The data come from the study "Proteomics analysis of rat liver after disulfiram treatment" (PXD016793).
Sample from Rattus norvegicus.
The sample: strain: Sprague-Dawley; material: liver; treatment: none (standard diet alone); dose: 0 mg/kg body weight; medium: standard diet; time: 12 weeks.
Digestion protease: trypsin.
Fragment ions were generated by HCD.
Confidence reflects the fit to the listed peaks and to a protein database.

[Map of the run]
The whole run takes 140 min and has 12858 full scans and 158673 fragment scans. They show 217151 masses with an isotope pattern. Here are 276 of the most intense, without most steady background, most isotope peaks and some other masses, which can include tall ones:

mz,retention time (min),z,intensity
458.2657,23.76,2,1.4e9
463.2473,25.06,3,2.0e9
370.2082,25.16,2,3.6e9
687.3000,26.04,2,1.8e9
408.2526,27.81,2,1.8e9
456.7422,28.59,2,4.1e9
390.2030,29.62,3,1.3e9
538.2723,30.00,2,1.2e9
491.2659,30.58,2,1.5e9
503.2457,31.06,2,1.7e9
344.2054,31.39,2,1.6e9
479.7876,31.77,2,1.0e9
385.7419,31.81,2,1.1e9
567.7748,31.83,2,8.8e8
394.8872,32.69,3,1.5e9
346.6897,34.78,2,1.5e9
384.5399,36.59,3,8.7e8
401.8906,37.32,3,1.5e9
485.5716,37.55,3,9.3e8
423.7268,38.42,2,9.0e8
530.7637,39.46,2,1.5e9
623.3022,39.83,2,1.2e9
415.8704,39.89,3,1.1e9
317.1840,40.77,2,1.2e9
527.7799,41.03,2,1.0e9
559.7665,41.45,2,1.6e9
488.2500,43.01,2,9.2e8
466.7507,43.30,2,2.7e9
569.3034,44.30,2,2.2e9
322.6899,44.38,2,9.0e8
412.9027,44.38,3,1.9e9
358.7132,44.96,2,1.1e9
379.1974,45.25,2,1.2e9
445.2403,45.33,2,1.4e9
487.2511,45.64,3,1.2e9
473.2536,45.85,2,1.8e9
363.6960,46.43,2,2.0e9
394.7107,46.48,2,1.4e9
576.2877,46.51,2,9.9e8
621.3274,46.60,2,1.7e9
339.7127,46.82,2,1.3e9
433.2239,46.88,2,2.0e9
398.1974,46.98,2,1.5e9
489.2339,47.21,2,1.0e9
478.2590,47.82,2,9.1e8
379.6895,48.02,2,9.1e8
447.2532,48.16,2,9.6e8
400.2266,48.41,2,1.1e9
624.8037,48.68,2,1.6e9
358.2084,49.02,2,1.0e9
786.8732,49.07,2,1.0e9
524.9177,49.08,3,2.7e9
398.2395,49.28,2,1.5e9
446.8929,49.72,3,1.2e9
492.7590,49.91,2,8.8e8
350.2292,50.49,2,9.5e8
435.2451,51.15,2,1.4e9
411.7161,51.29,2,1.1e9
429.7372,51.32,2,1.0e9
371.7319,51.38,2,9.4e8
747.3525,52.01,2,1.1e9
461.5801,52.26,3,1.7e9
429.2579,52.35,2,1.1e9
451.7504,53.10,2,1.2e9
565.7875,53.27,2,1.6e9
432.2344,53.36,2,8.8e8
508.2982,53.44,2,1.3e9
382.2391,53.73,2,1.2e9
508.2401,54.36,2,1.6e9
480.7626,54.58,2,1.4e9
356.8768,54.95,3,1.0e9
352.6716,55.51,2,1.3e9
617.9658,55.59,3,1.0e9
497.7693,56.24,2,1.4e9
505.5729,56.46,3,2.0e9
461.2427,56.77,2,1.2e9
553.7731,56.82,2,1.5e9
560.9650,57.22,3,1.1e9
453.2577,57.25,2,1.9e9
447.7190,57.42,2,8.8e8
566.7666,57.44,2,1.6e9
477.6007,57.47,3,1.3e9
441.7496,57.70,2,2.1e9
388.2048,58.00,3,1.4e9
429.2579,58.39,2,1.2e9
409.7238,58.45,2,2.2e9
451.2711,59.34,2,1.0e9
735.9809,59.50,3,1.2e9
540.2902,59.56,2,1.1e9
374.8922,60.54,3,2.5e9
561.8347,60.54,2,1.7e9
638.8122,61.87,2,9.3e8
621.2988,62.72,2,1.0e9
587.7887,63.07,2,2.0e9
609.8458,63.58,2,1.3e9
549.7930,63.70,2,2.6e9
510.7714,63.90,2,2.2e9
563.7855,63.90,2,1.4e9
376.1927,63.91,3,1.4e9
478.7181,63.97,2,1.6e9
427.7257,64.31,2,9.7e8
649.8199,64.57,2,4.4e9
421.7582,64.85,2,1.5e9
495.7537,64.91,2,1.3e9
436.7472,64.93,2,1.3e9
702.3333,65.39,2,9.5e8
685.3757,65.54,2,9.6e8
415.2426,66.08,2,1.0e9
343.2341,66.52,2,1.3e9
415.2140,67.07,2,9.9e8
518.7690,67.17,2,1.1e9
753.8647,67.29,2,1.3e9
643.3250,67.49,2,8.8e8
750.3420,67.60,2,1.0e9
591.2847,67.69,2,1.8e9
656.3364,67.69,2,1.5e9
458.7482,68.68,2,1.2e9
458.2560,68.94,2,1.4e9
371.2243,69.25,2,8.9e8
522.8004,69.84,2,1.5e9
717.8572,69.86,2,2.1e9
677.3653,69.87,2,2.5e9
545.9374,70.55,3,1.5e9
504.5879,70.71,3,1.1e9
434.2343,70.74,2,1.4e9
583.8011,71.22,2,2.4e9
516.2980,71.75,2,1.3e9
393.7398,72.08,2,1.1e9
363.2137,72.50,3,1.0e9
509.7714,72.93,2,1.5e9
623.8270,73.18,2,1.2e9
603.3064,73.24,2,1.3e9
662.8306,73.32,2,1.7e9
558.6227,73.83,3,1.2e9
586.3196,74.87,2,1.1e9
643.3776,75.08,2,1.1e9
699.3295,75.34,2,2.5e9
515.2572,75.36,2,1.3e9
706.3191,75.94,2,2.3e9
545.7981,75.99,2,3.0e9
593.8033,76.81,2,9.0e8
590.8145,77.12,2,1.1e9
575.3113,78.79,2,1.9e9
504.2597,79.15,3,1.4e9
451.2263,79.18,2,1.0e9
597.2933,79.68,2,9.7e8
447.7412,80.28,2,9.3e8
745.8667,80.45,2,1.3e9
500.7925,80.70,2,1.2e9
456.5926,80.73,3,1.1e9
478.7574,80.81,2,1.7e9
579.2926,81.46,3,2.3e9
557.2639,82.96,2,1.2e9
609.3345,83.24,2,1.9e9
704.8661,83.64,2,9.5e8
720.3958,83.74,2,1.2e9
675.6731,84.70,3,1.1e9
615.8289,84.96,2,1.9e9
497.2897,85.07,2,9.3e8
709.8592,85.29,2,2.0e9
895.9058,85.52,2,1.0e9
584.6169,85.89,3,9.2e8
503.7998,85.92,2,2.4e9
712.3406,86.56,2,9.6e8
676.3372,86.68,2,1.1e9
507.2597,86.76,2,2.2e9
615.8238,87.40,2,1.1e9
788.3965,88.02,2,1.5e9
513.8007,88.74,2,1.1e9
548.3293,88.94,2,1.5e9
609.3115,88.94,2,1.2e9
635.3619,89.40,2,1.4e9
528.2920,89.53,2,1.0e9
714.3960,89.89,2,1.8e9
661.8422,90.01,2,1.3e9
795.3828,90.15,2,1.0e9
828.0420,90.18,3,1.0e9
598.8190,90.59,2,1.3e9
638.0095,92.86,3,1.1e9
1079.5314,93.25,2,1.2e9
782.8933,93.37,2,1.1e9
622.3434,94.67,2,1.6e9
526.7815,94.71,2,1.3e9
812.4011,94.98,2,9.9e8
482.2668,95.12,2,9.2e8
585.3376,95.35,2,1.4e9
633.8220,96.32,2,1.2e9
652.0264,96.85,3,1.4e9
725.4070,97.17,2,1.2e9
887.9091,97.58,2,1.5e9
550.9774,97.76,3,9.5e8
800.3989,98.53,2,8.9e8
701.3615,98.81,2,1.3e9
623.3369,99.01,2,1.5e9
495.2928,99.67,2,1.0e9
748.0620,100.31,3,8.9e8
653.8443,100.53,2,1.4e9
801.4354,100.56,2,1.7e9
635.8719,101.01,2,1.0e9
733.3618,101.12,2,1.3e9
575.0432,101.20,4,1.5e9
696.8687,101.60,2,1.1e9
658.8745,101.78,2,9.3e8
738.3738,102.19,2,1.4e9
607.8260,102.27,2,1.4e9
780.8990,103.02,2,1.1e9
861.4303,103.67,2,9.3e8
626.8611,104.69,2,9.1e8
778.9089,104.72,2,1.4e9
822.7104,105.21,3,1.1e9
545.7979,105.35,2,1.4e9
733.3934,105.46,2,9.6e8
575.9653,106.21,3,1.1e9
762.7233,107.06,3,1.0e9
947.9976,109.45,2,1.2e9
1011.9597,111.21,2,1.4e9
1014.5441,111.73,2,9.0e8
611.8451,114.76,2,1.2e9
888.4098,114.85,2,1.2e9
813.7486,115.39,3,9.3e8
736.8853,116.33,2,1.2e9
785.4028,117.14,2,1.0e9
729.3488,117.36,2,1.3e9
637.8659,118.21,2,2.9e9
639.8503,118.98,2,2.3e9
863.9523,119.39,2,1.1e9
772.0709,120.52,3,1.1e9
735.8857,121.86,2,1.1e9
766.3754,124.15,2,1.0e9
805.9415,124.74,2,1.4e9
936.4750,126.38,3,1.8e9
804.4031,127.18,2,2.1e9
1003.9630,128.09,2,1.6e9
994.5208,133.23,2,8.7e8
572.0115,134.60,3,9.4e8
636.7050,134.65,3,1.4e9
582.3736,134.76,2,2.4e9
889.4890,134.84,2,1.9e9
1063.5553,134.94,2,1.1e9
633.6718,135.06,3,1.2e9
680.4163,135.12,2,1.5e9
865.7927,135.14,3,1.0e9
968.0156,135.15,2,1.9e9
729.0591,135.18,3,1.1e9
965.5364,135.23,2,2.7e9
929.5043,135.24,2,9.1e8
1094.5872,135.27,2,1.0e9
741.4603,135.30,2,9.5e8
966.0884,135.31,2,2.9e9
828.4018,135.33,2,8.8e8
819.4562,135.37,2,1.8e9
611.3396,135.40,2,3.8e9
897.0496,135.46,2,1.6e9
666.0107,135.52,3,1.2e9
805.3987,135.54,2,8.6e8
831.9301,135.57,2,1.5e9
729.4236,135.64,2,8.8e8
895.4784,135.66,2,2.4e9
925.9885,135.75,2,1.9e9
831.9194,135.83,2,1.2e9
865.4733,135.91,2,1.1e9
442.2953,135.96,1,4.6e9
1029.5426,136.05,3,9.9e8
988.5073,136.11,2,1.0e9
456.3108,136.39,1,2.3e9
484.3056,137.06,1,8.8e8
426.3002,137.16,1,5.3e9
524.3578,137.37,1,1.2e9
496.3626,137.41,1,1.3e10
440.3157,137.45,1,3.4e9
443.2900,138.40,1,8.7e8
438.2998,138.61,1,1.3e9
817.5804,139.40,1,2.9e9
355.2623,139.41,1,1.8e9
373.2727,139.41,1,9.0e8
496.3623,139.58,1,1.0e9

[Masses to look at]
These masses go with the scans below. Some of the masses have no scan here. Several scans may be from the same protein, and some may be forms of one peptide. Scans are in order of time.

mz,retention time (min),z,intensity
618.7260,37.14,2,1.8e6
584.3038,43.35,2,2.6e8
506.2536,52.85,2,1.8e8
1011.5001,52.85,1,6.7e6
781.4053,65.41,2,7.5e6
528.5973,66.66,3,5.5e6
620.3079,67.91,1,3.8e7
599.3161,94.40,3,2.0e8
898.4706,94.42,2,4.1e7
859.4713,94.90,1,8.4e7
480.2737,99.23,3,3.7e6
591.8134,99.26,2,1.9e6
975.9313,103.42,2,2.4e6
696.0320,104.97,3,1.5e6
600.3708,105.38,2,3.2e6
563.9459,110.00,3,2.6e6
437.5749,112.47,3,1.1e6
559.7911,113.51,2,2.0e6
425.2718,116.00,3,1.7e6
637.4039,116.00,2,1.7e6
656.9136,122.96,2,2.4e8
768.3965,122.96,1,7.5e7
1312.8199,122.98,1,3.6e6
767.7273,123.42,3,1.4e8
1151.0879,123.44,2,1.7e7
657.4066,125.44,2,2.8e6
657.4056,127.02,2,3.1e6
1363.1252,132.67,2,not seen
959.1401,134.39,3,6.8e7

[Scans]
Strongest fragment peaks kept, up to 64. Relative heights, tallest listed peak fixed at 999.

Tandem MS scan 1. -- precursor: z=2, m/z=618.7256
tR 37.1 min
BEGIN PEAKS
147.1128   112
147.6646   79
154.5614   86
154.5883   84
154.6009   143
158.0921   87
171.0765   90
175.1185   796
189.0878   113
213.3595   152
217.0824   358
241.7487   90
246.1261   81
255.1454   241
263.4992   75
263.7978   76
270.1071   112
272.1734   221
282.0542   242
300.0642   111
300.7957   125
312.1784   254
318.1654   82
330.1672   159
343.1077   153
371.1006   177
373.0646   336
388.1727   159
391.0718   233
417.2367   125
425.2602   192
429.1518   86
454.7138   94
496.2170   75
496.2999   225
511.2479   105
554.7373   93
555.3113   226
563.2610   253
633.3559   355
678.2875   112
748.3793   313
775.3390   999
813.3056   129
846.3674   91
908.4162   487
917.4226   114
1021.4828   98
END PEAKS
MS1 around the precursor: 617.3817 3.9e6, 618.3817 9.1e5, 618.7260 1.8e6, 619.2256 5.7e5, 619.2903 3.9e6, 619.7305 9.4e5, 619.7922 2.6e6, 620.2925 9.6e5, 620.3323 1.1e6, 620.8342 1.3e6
Possible peptides: unidentified
A peptide near this m/z would explain some peaks: TDLC(+57.02)DHALHR (2+, m/z 619.29): 175.12 = y1 | 217.08 = b2 | 312.18 = y2 | 330.17 = b3 | 425.26 = y3 | 496.30 = y4 | 633.36 = y5 | 908.42 = y7

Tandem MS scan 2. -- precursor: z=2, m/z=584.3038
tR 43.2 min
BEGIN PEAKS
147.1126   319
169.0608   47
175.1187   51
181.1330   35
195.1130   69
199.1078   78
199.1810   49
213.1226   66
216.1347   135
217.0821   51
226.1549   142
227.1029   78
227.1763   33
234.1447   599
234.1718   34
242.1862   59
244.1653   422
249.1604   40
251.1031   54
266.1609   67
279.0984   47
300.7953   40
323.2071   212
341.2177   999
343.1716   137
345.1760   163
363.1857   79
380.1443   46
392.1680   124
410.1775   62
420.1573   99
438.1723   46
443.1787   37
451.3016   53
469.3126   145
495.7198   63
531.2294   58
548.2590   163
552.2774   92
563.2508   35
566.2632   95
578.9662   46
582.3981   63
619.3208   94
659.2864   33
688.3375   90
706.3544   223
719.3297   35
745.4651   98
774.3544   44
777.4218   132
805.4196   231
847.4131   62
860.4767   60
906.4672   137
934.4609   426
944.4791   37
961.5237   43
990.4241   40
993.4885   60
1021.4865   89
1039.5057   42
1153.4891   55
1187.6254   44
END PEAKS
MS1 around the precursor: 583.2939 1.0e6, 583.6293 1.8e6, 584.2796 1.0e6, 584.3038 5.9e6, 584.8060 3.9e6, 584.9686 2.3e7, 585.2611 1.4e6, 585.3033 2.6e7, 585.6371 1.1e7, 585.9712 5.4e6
Possible peptides:
1. RADLYSVESK (confident)
Peaks accounted for: 147.11 = y1 | 216.13 = y2-H2O | 234.14 = y2 | 343.17 = b3 | 345.18 = y3-H2O | 363.19 = y3 | 619.32 = b5 | 688.34 = b6-H2O | 706.35 = b6 | 777.42 = a7 | 805.42 = b7 | 906.47 = a8 | 934.46 = b8 | 993.49 = y9-H2O | 1021.49 = b9
Likely co-fragmented peptide: EGNHKPETDYLKPPK (3+, m/z 584.97): 244.17 = y2 | 341.22 = y3 | 438.17 = b4 | 469.31 = y4 | 566.26 = b5 | 582.40 = y5 | 745.47 = y6 | 1187.63 = y10

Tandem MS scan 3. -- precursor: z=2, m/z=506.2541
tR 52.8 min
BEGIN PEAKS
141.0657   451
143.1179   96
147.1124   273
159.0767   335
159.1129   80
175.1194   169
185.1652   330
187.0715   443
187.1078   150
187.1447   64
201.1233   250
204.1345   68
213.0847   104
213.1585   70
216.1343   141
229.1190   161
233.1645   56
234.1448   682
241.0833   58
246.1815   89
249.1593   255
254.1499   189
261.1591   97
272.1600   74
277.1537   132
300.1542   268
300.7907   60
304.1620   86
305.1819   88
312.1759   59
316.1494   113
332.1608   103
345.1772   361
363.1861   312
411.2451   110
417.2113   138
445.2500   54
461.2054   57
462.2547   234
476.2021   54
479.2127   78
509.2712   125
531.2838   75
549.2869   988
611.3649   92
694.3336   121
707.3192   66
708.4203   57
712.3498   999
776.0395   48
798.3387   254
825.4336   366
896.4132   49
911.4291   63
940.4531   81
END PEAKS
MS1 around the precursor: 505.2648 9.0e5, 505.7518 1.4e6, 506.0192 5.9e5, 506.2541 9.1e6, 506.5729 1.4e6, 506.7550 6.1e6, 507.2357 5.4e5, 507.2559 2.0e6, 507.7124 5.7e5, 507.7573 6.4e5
Relative to scan 2, this peptide measures about 156.10 Da lighter. Recurring here: scan 2's y1, y2 and y3. Shifted by that mass: scan 2's b3 to 187.07 (b2 here).
Possible peptides:
1. ADLYSVESK (confident)
Peaks accounted for: 147.11 = y1 | 159.08 = a2 | 159.11 = int(SV-CO) | 187.07 = b2 | 187.11 = int(SV) | 201.12 = int(DL-CO) | 216.13 = y2-H2O | 229.12 = int(DL) | 234.14 = y2 | 249.16 = int(LY-CO) | 272.16 = a3 | 277.15 = int(LY) | 300.15 = b3 | 316.15 = int(SVE) | 345.18 = y3-H2O | 363.19 = y3 | 462.25 = y4 | 479.21 = int(DLYS) | 549.29 = y5 | 694.33 = y6-H2O | 712.35 = y6 | 825.43 = y7 | 940.45 = y8

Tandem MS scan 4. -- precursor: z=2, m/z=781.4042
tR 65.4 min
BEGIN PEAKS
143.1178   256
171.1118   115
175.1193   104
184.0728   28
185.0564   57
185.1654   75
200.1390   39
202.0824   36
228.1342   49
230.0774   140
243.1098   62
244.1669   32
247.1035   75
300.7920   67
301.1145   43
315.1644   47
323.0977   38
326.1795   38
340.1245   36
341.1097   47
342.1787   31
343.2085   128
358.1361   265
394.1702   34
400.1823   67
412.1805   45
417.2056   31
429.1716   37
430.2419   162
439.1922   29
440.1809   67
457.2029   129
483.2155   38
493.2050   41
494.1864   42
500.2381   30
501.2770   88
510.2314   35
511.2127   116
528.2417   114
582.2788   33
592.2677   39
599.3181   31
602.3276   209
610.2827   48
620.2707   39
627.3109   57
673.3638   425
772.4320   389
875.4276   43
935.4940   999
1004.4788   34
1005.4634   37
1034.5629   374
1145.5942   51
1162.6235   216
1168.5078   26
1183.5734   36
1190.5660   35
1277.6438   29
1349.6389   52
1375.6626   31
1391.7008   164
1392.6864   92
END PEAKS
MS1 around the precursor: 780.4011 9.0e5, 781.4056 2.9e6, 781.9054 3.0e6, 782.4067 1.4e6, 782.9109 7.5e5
Possible peptides:
1. AVDNQVYVATASPAR (confident)
Peaks accounted for: 143.12 = a2 | 171.11 = b2 | 175.12 = y1 | 200.14 = int(QV-CO) | 202.08 = int(DN-CO) | 228.13 = int(QV) | 230.08 = int(DN) | 243.11 = int(NQ) | 326.18 = y3-NH3 | 342.18 = int(NQV) | 343.21 = y3 | 358.14 = int(DNQ) | 400.18 = b4 | 430.24 = y4 | 457.20 = int(VDNQ) | 501.28 = y5 | 510.23 = b5-H2O | 511.21 = b5-NH3 | 528.24 = b5 | 599.32 = a6 | 602.33 = y6 | 610.28 = b6-NH3 | 627.31 = b6 | 673.36 = y7 | 772.43 = y8 | 935.49 = y9 | 1034.56 = y10 | 1145.59 = y11-NH3 | 1162.62 = y11 | 1391.70 = y13

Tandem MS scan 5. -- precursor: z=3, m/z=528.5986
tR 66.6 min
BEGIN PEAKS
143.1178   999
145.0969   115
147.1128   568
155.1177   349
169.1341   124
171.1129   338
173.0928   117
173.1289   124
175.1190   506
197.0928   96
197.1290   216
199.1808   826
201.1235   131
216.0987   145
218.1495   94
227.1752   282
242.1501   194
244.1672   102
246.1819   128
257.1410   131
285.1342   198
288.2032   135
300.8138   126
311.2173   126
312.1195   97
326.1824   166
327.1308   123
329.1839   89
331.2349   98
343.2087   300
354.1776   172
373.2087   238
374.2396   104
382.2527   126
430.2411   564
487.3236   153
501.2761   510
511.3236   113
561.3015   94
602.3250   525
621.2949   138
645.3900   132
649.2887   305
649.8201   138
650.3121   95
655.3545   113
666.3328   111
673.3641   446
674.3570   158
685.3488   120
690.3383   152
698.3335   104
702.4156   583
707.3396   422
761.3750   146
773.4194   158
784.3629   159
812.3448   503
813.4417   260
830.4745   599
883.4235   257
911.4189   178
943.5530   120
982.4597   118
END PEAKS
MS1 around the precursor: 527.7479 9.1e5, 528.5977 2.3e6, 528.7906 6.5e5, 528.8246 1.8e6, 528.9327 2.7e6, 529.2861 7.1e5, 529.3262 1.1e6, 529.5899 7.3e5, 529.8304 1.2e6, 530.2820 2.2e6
Against scan 4, this peptide measures about 21.98 Da heavier. The peaks in common include that scan's b2, y1, y3, y4, y5, y6 and y7. Moved by the same mass: that scan's b6 to 649.29.
Possible peptides:
1. AVDNQVYVATASPAR + a sodium ion in place of a proton (+21.982 Da) (site open) (fairly confident)
Peaks accounted for: 143.12 = a2 | 145.10 = int(AT-CO) | 171.11 = b2 | 173.09 = int(AT) | 175.12 = y1 | 326.18 = y3-NH3 | 343.21 = y3 | 430.24 = y4 | 501.28 = y5 | 602.33 = y6 | 621.29 = a6 | 649.29 = b6 | 655.35 = y7-H2O | 673.36 = y7 | 698.33 = y13-H2O^2 | 707.34 = y13^2 | 883.42 = a8 | 911.42 = b8 | 982.46 = b9

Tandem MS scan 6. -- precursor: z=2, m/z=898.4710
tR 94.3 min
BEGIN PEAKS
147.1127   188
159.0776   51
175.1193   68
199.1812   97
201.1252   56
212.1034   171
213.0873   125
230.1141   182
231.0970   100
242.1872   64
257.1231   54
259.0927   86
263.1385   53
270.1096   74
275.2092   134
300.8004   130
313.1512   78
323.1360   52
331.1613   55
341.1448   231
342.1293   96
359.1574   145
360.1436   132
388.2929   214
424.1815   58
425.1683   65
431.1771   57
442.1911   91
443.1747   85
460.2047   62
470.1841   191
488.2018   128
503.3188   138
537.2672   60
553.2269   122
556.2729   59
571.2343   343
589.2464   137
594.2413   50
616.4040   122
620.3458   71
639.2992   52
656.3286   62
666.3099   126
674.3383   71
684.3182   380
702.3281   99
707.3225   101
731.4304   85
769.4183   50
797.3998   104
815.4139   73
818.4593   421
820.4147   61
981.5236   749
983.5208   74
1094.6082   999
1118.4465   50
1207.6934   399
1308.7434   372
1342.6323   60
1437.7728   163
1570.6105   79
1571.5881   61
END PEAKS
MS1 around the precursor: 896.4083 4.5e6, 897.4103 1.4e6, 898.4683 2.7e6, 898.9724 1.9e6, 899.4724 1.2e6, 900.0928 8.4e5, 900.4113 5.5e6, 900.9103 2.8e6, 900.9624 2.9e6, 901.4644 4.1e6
Possible peptides:
1. AGTEETILYSDIDLKK (confident)
Peaks accounted for: 147.11 = y1 | 159.08 = int(GT) | 212.10 = b3-H2O | 213.09 = int(TE-H2O) | 230.11 = b3 | 231.10 = int(TE) | 242.19 = int(LK) | 259.09 = int(EE) | 275.21 = y2 | 331.16 = a4 | 341.14 = b4-H2O | 359.16 = b4 | 388.29 = y3 | 431.18 = int(SDID) | 460.20 = a5 | 470.18 = b5-H2O | 488.20 = b5 | 503.32 = y4 | 571.23 = b6-H2O | 589.25 = b6 | 616.40 = y5 | 674.34 = a7 | 684.32 = b7-H2O | 702.33 = b7 | 731.43 = y6 | 797.40 = b8-H2O | 815.41 = b8 | 818.46 = y7 | 981.52 = y8 | 1094.61 = y9 | 1207.69 = y10 | 1308.74 = y11 | 1437.77 = y12

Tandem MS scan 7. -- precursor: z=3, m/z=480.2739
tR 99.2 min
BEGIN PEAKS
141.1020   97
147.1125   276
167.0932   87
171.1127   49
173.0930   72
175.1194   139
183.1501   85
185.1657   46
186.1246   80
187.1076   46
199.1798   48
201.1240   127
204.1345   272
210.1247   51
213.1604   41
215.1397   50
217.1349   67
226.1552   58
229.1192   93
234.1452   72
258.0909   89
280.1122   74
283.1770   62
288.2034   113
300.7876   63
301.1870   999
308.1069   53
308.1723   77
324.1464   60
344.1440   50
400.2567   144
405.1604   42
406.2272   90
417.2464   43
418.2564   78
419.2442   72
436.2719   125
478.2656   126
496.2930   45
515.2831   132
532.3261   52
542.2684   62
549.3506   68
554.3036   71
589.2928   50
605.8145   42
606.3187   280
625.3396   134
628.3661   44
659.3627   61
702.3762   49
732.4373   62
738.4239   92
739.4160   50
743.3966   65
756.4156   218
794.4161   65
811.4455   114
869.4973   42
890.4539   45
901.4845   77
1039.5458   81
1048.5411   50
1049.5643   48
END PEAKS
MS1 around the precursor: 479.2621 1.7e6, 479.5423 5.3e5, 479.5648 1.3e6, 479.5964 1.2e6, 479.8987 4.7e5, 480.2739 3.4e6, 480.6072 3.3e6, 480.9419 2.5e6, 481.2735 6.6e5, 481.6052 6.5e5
Possible peptides:
1. (+57.02)-KIHLFDIDVPGK (tentative)
2. K(+57.02)IHLFDIDVPGK (doubtful)
3. KIH(+57.02)LFDIDVPGK (doubtful)
Peaks accounted for under the best match: 141.10 = b2-H2O^2 | 147.11 = y1 | 186.12 = b1 | 187.11 = y2-NH3 | 201.12 = int(DI-CO) | 204.13 = y2 | 210.12 = b3-NH3^2 | 229.12 = int(DI) | 283.18 = y3-H2O | 301.19 = y3 | 344.14 = int(DID) | 400.26 = y4 | 406.23 = b6^2 | 418.26 = b3-H2O | 419.24 = b3-NH3 | 436.27 = b3 | 515.28 = y5 | 532.33 = b4-NH3 | 549.35 = b4 | 628.37 = y6 | 743.40 = y7 | 794.42 = b6-NH3 | 811.45 = b6 | 890.45 = y8 | 1039.55 = b8

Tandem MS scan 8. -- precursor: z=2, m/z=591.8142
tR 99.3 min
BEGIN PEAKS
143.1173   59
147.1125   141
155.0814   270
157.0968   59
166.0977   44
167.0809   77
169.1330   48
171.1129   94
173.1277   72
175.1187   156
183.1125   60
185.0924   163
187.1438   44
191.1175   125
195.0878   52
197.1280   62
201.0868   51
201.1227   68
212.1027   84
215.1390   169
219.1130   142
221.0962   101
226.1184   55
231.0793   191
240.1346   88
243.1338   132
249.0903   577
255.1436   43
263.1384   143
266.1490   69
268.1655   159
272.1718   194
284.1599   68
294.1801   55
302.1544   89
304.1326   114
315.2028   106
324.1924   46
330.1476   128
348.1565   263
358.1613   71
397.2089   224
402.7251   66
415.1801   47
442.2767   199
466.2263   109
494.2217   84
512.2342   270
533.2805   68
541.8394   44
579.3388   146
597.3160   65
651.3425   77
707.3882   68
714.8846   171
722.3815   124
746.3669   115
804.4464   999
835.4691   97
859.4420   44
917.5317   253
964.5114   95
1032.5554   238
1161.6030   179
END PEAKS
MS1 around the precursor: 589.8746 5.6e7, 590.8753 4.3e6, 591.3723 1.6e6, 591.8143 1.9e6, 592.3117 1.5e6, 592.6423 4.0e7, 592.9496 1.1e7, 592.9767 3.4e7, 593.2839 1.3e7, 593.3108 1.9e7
Possible peptides:
1. FAELAQ(+0.98)IYAR (leaning)
Peaks accounted for: 175.12 = y1 | 191.12 = a2 | 219.11 = b2 | 330.15 = b3-H2O | 348.16 = b3 | 651.34 = y5 | 722.38 = y6 | 835.47 = y7 | 964.51 = y8

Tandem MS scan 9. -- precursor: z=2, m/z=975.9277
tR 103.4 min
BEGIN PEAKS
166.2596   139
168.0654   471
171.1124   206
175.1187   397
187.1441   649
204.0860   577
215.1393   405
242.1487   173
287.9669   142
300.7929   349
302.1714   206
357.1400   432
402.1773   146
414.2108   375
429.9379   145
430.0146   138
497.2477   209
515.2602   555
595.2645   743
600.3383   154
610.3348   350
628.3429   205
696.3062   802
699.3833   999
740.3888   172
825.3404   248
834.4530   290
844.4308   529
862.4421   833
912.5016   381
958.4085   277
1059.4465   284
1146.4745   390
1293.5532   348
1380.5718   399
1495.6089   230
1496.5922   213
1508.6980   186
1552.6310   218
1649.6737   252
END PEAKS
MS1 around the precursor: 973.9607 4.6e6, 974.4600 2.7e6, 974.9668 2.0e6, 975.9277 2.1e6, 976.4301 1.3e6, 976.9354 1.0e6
Possible peptides:
1. TLSPGDSFSTFDTPYC(+57.02)R (confident)
Peaks accounted for: 175.12 = y1 | 187.14 = a2 | 215.14 = b2 | 302.17 = b3 | 357.14 = int(SPGD) | 595.26 = y4 | 696.31 = y5 | 825.34 = y14^2 | 958.41 = y7 | 1059.45 = y8 | 1146.47 = y9 | 1293.55 = y10 | 1380.57 = y11 | 1495.61 = y12 | 1552.63 = y13 | 1649.67 = y14

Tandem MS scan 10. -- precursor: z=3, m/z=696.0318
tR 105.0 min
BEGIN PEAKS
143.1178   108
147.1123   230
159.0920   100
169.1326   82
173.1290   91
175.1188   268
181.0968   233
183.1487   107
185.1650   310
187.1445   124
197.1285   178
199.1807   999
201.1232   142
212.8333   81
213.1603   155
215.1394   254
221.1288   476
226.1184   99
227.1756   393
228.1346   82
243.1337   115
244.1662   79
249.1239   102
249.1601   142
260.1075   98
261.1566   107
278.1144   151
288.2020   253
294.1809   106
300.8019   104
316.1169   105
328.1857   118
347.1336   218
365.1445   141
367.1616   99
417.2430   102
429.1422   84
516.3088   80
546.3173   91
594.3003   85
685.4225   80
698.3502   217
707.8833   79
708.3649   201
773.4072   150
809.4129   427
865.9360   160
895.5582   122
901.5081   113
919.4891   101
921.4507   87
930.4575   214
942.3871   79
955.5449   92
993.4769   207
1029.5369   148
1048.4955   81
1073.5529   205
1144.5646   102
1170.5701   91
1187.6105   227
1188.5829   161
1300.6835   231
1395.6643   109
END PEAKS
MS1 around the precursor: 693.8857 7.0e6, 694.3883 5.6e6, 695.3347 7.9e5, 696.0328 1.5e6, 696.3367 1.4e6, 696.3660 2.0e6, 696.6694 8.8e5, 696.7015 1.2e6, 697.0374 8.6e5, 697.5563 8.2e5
Possible peptides:
1. LLEGEMLLNGDKQEVEIR (confident)
Peaks accounted for: 175.12 = y1 | 199.18 = a2 | 227.18 = b2 | 288.20 = y2 | 417.24 = y3 | 516.31 = y4 | 594.30 = y10^2 | 773.41 = y6 | 865.94 = y15^2 | 901.51 = y7 | 921.45 = y16-H2O^2 | 930.46 = y16^2 | 1073.55 = y9 | 1170.57 = y10-NH3 | 1187.61 = y10 | 1300.68 = y11

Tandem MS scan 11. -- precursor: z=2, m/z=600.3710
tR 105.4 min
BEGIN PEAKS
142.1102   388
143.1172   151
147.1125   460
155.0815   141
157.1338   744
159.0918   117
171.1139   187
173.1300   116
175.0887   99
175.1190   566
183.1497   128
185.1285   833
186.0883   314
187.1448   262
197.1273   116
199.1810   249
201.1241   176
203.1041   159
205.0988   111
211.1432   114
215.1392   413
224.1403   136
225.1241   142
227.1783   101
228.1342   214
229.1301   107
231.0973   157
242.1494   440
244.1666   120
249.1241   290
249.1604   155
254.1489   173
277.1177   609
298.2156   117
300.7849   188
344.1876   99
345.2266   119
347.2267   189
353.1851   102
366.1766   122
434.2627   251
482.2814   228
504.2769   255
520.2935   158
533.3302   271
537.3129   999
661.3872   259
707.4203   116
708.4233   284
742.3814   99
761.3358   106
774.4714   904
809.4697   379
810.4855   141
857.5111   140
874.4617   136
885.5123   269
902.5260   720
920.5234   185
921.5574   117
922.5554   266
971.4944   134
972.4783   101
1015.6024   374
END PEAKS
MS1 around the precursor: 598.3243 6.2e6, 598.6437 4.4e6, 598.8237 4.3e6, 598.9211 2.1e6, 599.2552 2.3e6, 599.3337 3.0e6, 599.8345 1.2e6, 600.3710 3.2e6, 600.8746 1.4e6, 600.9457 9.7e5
Possible peptides:
1. ALIQLQVSSIK (confident)
Peaks accounted for: 147.11 = y1 | 157.13 = a2 | 185.13 = b2 | 298.22 = b3 | 347.23 = y3 | 434.26 = y4 | 533.33 = y5 | 661.39 = y6 | 774.47 = y7 | 885.51 = y8-NH3 | 902.53 = y8 | 1015.60 = y9

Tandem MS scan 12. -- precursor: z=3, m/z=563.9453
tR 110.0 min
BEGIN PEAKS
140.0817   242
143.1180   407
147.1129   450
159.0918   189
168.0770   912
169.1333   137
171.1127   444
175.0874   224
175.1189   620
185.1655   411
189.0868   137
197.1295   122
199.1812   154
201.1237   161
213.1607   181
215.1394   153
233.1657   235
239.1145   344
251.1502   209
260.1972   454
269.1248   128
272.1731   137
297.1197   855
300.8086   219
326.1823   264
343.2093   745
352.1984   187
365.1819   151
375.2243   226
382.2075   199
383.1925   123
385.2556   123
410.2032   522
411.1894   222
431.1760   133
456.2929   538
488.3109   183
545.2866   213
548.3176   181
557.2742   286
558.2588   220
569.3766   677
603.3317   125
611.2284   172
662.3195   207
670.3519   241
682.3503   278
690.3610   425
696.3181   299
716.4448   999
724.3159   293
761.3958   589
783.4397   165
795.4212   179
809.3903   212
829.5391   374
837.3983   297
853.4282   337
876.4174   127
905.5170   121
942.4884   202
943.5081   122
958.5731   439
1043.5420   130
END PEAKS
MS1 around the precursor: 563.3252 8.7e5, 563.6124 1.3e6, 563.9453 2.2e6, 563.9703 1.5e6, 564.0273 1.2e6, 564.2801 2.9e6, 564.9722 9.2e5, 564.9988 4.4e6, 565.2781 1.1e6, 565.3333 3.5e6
Possible peptides:
1. AGTEETILYSDIDLK + a sodium ion in place of a proton (+21.982 Da) (site open) (fairly confident)
Peaks accounted for: 147.11 = y1 | 260.20 = y2 | 375.22 = y3 | 488.31 = y4 | 603.33 = y5 | 611.23 = b6 | 690.36 = y6 | 696.32 = a7 | 724.32 = b7 | 837.40 = b8 | 853.43 = y7

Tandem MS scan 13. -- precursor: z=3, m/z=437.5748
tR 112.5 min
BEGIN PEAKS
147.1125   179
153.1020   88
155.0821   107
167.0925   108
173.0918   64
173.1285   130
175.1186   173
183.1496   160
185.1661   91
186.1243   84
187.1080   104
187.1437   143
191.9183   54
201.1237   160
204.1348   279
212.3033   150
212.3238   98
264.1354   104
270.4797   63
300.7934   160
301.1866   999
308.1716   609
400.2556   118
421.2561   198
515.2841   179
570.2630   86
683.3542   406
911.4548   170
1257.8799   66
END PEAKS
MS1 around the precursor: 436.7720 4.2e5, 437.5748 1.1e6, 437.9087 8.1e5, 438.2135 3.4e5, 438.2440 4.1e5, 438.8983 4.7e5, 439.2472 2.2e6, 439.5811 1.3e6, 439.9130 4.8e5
Possible peptides:
1. (+57.02)-IHLFDIDVPGK (tentative)
2. IH(+57.02)LFDIDVPGK (doubtful)
Peaks accounted for under the best match: 147.11 = y1 | 155.08 = int(PG) | 186.12 = y2-H2O | 187.11 = y2-NH3 | 204.13 = y2 | 301.19 = y3 | 308.17 = b2 | 400.26 = y4 | 421.26 = b3 | 515.28 = y5 | 683.35 = b5 | 911.45 = b7

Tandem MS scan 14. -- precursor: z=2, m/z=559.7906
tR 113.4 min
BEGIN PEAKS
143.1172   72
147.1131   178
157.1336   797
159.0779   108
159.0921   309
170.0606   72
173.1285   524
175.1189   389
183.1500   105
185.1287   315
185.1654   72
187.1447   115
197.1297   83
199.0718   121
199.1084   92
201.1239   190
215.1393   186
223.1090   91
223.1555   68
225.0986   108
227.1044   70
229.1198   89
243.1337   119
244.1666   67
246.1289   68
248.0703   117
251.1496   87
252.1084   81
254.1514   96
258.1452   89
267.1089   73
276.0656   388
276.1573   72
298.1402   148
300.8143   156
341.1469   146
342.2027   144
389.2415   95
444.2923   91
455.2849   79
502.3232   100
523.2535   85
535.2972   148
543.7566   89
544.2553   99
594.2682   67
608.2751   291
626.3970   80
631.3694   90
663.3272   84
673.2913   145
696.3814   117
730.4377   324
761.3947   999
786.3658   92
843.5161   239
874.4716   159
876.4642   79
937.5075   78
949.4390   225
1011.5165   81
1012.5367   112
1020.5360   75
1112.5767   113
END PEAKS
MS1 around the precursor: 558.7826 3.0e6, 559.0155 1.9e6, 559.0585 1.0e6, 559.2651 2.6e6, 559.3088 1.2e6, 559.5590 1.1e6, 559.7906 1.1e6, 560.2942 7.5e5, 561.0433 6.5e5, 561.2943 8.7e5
Possible peptides:
1. DC(+57.02)LVELLEK (confident)
Peaks accounted for: 147.11 = y1 | 248.07 = a2 | 258.15 = y2-H2O | 276.07 = b2 | 276.16 = y2 | 389.24 = y3 | 502.32 = y4 | 631.37 = y5 | 730.44 = y6 | 843.52 = y7

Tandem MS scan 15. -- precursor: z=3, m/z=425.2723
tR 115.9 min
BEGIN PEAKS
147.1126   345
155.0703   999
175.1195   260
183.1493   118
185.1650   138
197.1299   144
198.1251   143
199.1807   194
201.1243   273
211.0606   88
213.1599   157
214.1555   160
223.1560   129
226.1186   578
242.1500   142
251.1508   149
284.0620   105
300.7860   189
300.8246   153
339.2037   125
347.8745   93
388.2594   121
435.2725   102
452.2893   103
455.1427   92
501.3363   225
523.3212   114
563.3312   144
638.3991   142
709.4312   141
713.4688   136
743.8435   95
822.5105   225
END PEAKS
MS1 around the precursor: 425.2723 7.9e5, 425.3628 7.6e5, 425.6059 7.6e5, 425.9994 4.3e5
Possible peptides:
1. LPQILAHLGALK (confident)
Peaks accounted for: 147.11 = y1 | 183.15 = a2 | 242.15 = int(LGA) | 339.20 = b3 | 388.26 = y4 | 435.27 = b8-NH3^2 | 452.29 = b4 | 501.34 = y5 | 523.32 = int(PQILA) | 638.40 = y6 | 709.43 = y7 | 822.51 = y8

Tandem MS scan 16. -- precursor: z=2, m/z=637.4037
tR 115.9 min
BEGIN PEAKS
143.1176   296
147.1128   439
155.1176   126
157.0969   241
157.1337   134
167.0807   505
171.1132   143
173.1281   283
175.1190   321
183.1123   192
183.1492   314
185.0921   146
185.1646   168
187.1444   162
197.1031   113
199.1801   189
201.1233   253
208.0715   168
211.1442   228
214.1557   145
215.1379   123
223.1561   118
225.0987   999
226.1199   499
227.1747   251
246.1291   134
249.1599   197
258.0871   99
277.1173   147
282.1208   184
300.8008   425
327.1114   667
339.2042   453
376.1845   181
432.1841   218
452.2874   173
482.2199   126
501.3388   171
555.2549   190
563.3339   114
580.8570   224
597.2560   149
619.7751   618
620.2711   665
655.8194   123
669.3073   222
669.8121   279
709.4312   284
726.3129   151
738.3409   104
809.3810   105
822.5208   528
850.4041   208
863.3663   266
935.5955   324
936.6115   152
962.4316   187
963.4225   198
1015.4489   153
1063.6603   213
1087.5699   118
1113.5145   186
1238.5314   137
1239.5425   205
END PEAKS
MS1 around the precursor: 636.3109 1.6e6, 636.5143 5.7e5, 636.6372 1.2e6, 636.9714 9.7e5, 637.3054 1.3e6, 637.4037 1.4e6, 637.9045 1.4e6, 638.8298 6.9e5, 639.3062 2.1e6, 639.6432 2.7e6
Same neutral mass as scan 15, in a different charge state and at about the same time. Shared peaks include that scan's b3, b4, y1, y5, y7 and y8.
Possible peptides:
1. LPQILAHLGALK (confident)
Peaks accounted for: 147.11 = y1 | 183.15 = a2 | 211.14 = b2 | 339.20 = b3 | 452.29 = b4 | 501.34 = y5 | 580.86 = y11^2 | 709.43 = y7 | 822.52 = y8 | 935.60 = y9 | 1063.66 = y10

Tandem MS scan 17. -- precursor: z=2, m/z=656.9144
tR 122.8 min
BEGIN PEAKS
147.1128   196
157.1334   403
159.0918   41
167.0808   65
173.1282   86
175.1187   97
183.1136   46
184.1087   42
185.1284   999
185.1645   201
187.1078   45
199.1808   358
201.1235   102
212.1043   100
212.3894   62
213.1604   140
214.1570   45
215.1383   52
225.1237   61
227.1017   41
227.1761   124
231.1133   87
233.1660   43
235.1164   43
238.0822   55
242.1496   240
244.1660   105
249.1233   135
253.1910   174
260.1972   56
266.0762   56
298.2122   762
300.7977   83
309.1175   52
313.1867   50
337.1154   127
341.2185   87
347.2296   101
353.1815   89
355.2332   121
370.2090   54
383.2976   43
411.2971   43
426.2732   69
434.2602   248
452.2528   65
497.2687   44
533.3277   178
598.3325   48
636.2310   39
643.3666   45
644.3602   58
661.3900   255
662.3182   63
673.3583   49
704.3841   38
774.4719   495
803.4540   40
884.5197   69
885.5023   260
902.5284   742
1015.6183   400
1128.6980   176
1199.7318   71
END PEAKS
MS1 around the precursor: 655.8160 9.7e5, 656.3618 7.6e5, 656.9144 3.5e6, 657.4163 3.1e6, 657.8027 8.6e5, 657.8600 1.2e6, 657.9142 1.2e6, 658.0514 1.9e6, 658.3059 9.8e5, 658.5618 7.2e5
Compared with scan 11, this peptide measures about 113.09 Da heavier. Shared peaks include scan 11's y1, y3, y4, y5, y6, y7, y8 and y9. Shifted by that mass: scan 11's b2 to 298.21 (b3 here), b3 to 411.30 (b4 here).
Possible peptides:
1. LALIQLQVSSIK (confident)
Peaks accounted for: 147.11 = y1 | 157.13 = a2 | 173.13 = int(SI-CO) | 183.11 = int(SI-H2O) | 185.13 = b2 | 187.11 = int(VS) | 199.18 = int(LI-CO) | 201.12 = int(SI) | 214.16 = int(IQ-CO) | 227.18 = int(LI) | 242.15 = int(IQ) | 260.20 = y2 | 298.21 = b3 | 341.22 = int(LQV) | 347.23 = y3 | 355.23 = int(LIQ) | 370.21 = int(QLQ) | 411.30 = b4 | 426.27 = int(ALIQ) | 434.26 = y4 | 533.33 = y5 | 644.36 = y6-NH3 | 661.39 = y6 | 774.47 = y7 | 884.52 = y8-H2O | 885.50 = y8-NH3 | 902.53 = y8 | 1015.62 = y9 | 1128.70 = y10 | 1199.73 = y11

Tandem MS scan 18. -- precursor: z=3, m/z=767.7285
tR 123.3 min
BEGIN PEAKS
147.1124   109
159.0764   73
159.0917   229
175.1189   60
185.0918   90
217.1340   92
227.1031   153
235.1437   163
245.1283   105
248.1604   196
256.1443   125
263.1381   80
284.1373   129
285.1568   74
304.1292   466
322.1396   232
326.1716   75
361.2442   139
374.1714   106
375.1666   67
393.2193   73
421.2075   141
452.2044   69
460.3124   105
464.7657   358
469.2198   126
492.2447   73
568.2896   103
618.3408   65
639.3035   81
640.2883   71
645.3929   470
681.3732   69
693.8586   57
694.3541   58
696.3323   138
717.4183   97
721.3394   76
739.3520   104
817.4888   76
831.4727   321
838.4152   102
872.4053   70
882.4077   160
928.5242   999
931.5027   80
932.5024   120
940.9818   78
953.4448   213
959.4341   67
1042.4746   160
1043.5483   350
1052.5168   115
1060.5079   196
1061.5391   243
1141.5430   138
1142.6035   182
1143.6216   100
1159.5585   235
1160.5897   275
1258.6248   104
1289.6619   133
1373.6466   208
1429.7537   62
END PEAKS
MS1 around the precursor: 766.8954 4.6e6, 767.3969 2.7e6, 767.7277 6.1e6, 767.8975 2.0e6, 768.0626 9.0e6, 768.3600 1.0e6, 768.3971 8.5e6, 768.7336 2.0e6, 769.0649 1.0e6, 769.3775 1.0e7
Possible peptides:
1. ASYVAWGHSTVVDPWGQVLTK (confident)
Peaks accounted for: 147.11 = y1 | 159.08 = b2 | 159.09 = imm. W | 235.14 = int(YV-CO) | 248.16 = y2 | 256.14 = int(PW-CO) | 263.14 = int(YV) | 284.14 = int(PW) | 285.16 = int(GQV) | 304.13 = b3-H2O | 322.14 = b3 | 361.24 = y3 | 421.21 = b4 | 452.20 = int(AWGH) | 460.31 = y4 | 464.77 = y8^2 | 469.22 = int(PWGQ) | 492.24 = b5 | 568.29 = int(PWGQV) | 645.39 = y6 | 681.37 = int(PWGQVL) | 831.47 = y7 | 872.41 = b8 | 928.52 = y8 | 940.98 = y17^2 | 959.43 = b9 | 1042.47 = b10-H2O | 1043.55 = y9 | 1141.54 = b11-H2O | 1159.56 = b11 | 1258.62 = b12 | 1373.65 = b13

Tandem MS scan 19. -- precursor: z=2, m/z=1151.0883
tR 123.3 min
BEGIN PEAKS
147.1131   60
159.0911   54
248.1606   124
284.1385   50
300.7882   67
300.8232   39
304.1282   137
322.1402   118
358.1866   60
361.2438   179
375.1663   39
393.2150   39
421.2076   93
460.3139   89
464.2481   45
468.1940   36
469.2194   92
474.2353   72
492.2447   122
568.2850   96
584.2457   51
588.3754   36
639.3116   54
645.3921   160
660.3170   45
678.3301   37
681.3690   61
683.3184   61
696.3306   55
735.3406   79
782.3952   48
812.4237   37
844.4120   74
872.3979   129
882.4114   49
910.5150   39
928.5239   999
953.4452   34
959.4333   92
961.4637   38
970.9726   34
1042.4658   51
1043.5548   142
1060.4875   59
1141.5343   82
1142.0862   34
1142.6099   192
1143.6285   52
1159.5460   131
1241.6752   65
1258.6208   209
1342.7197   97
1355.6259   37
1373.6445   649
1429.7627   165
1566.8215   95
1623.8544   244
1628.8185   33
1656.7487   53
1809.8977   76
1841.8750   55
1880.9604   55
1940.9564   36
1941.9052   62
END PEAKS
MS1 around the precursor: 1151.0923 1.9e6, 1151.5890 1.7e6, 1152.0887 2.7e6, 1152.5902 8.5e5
The same neutral mass as scan 18, at another charge and at about the same time. The peaks in common include that scan's b13, y1, y2, y3, y4, y6, y8 and y9.
Possible peptides:
1. ASYVAWGHSTVVDPWGQVLTK (confident)
Peaks accounted for: 147.11 = y1 | 159.09 = imm. W | 248.16 = y2 | 284.14 = int(PW) | 304.13 = b3-H2O | 322.14 = b3 | 361.24 = y3 | 393.22 = a4 | 421.21 = b4 | 460.31 = y4 | 464.25 = a5 | 469.22 = int(PWGQ) | 474.24 = b5-H2O | 492.24 = b5 | 568.29 = int(PWGQV) | 588.38 = y5 | 645.39 = y6 | 660.32 = b6-H2O | 678.33 = b6 | 681.37 = int(PWGQVL) | 735.34 = b7 | 812.42 = y15^2 | 844.41 = a8 | 872.40 = b8 | 910.52 = y8-H2O | 928.52 = y8 | 959.43 = b9 | 970.97 = b18^2 | 1042.47 = b10-H2O | 1043.55 = y9 | 1060.49 = b10 | 1141.53 = b11-H2O | 1142.09 = precursor-H2O^2 | 1142.61 = y10 | 1159.55 = b11 | 1241.68 = y11 | 1258.62 = b12 | 1342.72 = y12 | 1355.63 = b13-H2O | 1373.64 = b13 | 1429.76 = y13 | 1566.82 = y14 | 1623.85 = y15 | 1656.75 = b15 | 1809.90 = y16 | 1841.88 = b17 | 1880.96 = y17 | 1940.96 = b18

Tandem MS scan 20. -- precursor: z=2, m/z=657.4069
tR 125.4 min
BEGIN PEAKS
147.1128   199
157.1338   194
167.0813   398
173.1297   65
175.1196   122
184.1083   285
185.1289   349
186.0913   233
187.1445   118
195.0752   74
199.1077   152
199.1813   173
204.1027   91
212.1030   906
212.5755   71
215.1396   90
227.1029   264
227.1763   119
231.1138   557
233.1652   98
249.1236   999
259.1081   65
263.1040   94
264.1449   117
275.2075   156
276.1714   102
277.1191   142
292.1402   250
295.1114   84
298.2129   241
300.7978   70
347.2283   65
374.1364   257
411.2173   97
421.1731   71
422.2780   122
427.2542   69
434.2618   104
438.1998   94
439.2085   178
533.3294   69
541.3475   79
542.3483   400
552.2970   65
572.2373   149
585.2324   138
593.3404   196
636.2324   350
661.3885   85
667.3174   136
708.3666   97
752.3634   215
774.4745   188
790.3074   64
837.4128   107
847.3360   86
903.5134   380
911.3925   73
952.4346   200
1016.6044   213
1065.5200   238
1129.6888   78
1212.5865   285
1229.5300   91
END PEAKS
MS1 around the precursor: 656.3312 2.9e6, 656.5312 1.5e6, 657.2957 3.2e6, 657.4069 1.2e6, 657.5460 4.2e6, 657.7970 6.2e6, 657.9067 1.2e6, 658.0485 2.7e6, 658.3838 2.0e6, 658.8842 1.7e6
Against scan 17, the neutral mass is about 0.98 Da heavier. Recurring here: that scan's b2, b3, y1, y3, y4, y5, y6 and y7. Moved by the same mass: that scan's y8 to 903.51, y9 to 1016.60, y10 to 1129.69.
Possible peptides:
1. LALIQ(+0.98)LQVSSIK (confident)
Peaks accounted for: 147.11 = y1 | 157.13 = a2 | 185.13 = b2 | 298.21 = b3 | 347.23 = y3 | 434.26 = y4 | 533.33 = y5 | 661.39 = y6 | 774.47 = y7 | 903.51 = y8 | 1016.60 = y9 | 1129.69 = y10

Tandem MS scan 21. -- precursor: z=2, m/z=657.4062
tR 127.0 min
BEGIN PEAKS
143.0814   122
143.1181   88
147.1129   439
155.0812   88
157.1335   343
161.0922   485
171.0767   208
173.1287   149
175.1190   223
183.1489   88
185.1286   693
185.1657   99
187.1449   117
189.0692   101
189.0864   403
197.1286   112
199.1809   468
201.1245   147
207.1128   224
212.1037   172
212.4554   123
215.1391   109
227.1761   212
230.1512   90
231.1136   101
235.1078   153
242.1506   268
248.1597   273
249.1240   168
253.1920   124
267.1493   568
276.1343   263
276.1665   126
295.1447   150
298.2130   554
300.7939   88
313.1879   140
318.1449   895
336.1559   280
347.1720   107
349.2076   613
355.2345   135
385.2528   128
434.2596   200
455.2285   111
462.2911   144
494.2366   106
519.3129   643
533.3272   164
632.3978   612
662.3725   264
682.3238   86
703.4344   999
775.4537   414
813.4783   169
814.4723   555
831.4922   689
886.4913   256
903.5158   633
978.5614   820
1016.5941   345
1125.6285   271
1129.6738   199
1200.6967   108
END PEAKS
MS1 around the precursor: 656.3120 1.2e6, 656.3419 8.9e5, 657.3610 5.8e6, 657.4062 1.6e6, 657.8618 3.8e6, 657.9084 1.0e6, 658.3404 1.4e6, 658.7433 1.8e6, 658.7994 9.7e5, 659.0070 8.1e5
The same precursor as scan 20, but 2 min later. A modification may sit on another residue here, which would move the fragments between the two sites. The peaks in common include scan 20's b2, b3, y1, y4, y5, y8, y9 and y10.
Possible peptides:
1. LALIQLQ(+0.98)VSSIK (confident)
Peaks accounted for: 147.11 = y1 | 157.13 = a2 | 185.13 = b2 | 298.21 = b3 | 355.23 = int(LIQ) | 434.26 = y4 | 533.33 = y5 | 662.37 = y6 | 775.45 = y7 | 886.49 = y8-NH3 | 903.52 = y8 | 1016.59 = y9 | 1129.67 = y10 | 1200.70 = y11

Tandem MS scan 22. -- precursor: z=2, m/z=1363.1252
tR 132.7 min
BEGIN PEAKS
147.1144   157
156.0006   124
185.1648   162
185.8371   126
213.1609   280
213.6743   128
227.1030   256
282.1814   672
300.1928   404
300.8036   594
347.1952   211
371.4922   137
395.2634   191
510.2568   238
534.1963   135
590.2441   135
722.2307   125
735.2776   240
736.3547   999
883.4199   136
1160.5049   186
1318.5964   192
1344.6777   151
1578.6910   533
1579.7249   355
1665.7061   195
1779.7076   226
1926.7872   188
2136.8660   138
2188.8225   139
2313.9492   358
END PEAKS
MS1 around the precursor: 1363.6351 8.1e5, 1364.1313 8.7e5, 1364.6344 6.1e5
Possible peptides:
1. IVSLPEC(+57.02)FNSPYGTNYFPEYAEK (fairly confident)
Peaks accounted for: 147.11 = y1 | 185.16 = a2 | 213.16 = b2 | 227.10 = int(PE) | 282.18 = b3-H2O | 300.19 = b3 | 347.20 = y3 | 395.26 = b4-H2O | 510.26 = y4 | 590.24 = int(PEYAE) | 735.28 = int(PEC(+57.02)FNS) | 736.35 = y6 | 883.42 = y7 | 1318.60 = y11 | 1578.69 = y13

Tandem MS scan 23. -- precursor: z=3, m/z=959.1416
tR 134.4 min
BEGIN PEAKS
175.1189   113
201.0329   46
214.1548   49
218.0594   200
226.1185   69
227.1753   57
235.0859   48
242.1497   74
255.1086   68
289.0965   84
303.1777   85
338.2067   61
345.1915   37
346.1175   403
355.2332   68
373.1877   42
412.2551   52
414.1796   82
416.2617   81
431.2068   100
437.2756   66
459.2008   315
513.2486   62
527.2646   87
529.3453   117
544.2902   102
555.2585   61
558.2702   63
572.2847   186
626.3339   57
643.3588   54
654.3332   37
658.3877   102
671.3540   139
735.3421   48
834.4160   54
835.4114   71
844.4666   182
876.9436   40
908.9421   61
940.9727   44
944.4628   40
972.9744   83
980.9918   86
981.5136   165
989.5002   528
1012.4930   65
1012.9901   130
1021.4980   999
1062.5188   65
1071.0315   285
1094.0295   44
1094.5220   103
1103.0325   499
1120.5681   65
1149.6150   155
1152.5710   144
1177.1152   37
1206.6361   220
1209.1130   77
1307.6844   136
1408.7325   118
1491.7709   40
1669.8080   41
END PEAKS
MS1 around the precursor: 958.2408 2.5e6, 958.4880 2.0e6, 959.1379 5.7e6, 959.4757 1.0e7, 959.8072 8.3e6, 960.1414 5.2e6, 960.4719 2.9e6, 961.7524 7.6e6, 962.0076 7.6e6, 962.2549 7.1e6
Possible peptides:
1. GC(+57.02)QLLVYPGAFNM(+15.99)TTGPAHWELLQR (confident)
Peaks accounted for: 175.12 = y1 | 214.15 = int(QL-CO) | 218.06 = b2 | 226.12 = int(PGA) | 227.18 = int(LL) | 242.15 = int(QL) | 289.10 = int(C(+57.02)Q) | 303.18 = y2 | 346.12 = b3 | 355.23 = int(QLL) | 373.19 = int(PGAF) | 416.26 = y3 | 431.21 = a4 | 459.20 = b4 | 529.35 = y4 | 544.29 = a5 | 555.26 = b5-NH3 | 572.28 = b5 | 643.36 = a6 | 654.33 = b6-NH3 | 658.39 = y5 | 671.35 = b6 | 834.42 = b7 | 835.41 = y14^2 | 844.47 = y6 | 876.94 = y15-CH4SO^2 | 908.94 = y15^2 | 940.97 = y17-CH4SO^2 | 944.46 = y16^2 | 972.97 = y17^2 | 989.50 = y18-CH4SO^2 | 1012.49 = y18-H2O^2 | 1012.99 = y18-NH3^2 | 1021.50 = y18^2 | 1071.03 = y19-CH4SO^2 | 1094.03 = y19-H2O^2 | 1094.52 = y19-NH3^2 | 1103.03 = y19^2 | 1120.57 = y20-CH4SO^2 | 1149.62 = y9 | 1152.57 = y20^2 | 1206.64 = y10 | 1209.11 = y21^2 | 1307.68 = y11 | 1408.73 = y12 | 1491.77 = y13-CH4SO | 1669.81 = y14

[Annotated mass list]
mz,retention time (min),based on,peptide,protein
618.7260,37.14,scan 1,unassigned,-
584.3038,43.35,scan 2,RADLYSVESK,Nit2
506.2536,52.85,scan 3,ADLYSVESK,Nit2
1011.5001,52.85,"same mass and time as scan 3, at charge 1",ADLYSVESK,Nit2
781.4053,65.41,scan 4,AVDNQVYVATASPAR,Nit2
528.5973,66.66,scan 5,AVDNQVYVATASPAR with a sodium ion in place of a proton (+21.982 Da) (unlocalised),Nit2
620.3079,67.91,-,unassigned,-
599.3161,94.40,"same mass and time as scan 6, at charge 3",AGTEETILYSDIDLKK,Nit2
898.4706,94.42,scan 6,AGTEETILYSDIDLKK,Nit2
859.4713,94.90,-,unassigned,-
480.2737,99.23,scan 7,(+57.02)-KIHLFDIDVPGK (site uncertain),Nit2
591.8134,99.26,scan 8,FAELAQ(+0.98)IYAR (uncertain),"Nit2, if the peptide is right"
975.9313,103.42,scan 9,TLSPGDSFSTFDTPYC(+57.02)R,Nit2
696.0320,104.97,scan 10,LLEGEMLLNGDKQEVEIR,Qng1
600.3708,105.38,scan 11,ALIQLQVSSIK,Nit2
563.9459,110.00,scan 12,AGTEETILYSDIDLK with a sodium ion in place of a proton (+21.982 Da) (unlocalised),Nit2
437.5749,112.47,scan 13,(+57.02)-IHLFDIDVPGK (only a guess),"Nit2, if the peptide is right"
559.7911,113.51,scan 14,DC(+57.02)LVELLEK,Qng1
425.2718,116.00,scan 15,LPQILAHLGALK,Qng1
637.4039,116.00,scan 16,LPQILAHLGALK,Qng1
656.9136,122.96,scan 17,LALIQLQVSSIK,Nit2
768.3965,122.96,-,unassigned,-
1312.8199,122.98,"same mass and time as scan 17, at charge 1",LALIQLQVSSIK,Nit2
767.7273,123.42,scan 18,ASYVAWGHSTVVDPWGQVLTK,Nit2
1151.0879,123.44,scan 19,ASYVAWGHSTVVDPWGQVLTK,Nit2
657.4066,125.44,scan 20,LALIQ(+0.98)LQVSSIK,Nit2
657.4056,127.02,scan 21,LALIQLQ(+0.98)VSSIK,Nit2
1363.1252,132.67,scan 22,IVSLPEC(+57.02)FNSPYGTNYFPEYAEK,Nit2
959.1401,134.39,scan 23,GC(+57.02)QLLVYPGAFNM(+15.99)TTGPAHWELLQR,Nit2

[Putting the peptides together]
- Scans 2, 3, 4, 5, 6, 7, 9, 11, 12, 17, 18, 19, 20, 21, 22 and 23: 12 peptides of Omega-amidase NIT2 (Nit2, Q497B0). These scans cover residues 6-17, 38-60, 112-123, 131-147, 169-193, 196-210, 214-250 and 265-274 of its 276 residues. Scans 8 and 13 may belong here too.
- Scans 10, 14, 15 and 16: 3 peptides of Queuosine 5'-phosphate N-glycosylase/hydrolase (Qng1, A6KAK3). These scans cover residues 242-253, 262-279 and 291-299 of its 341 residues.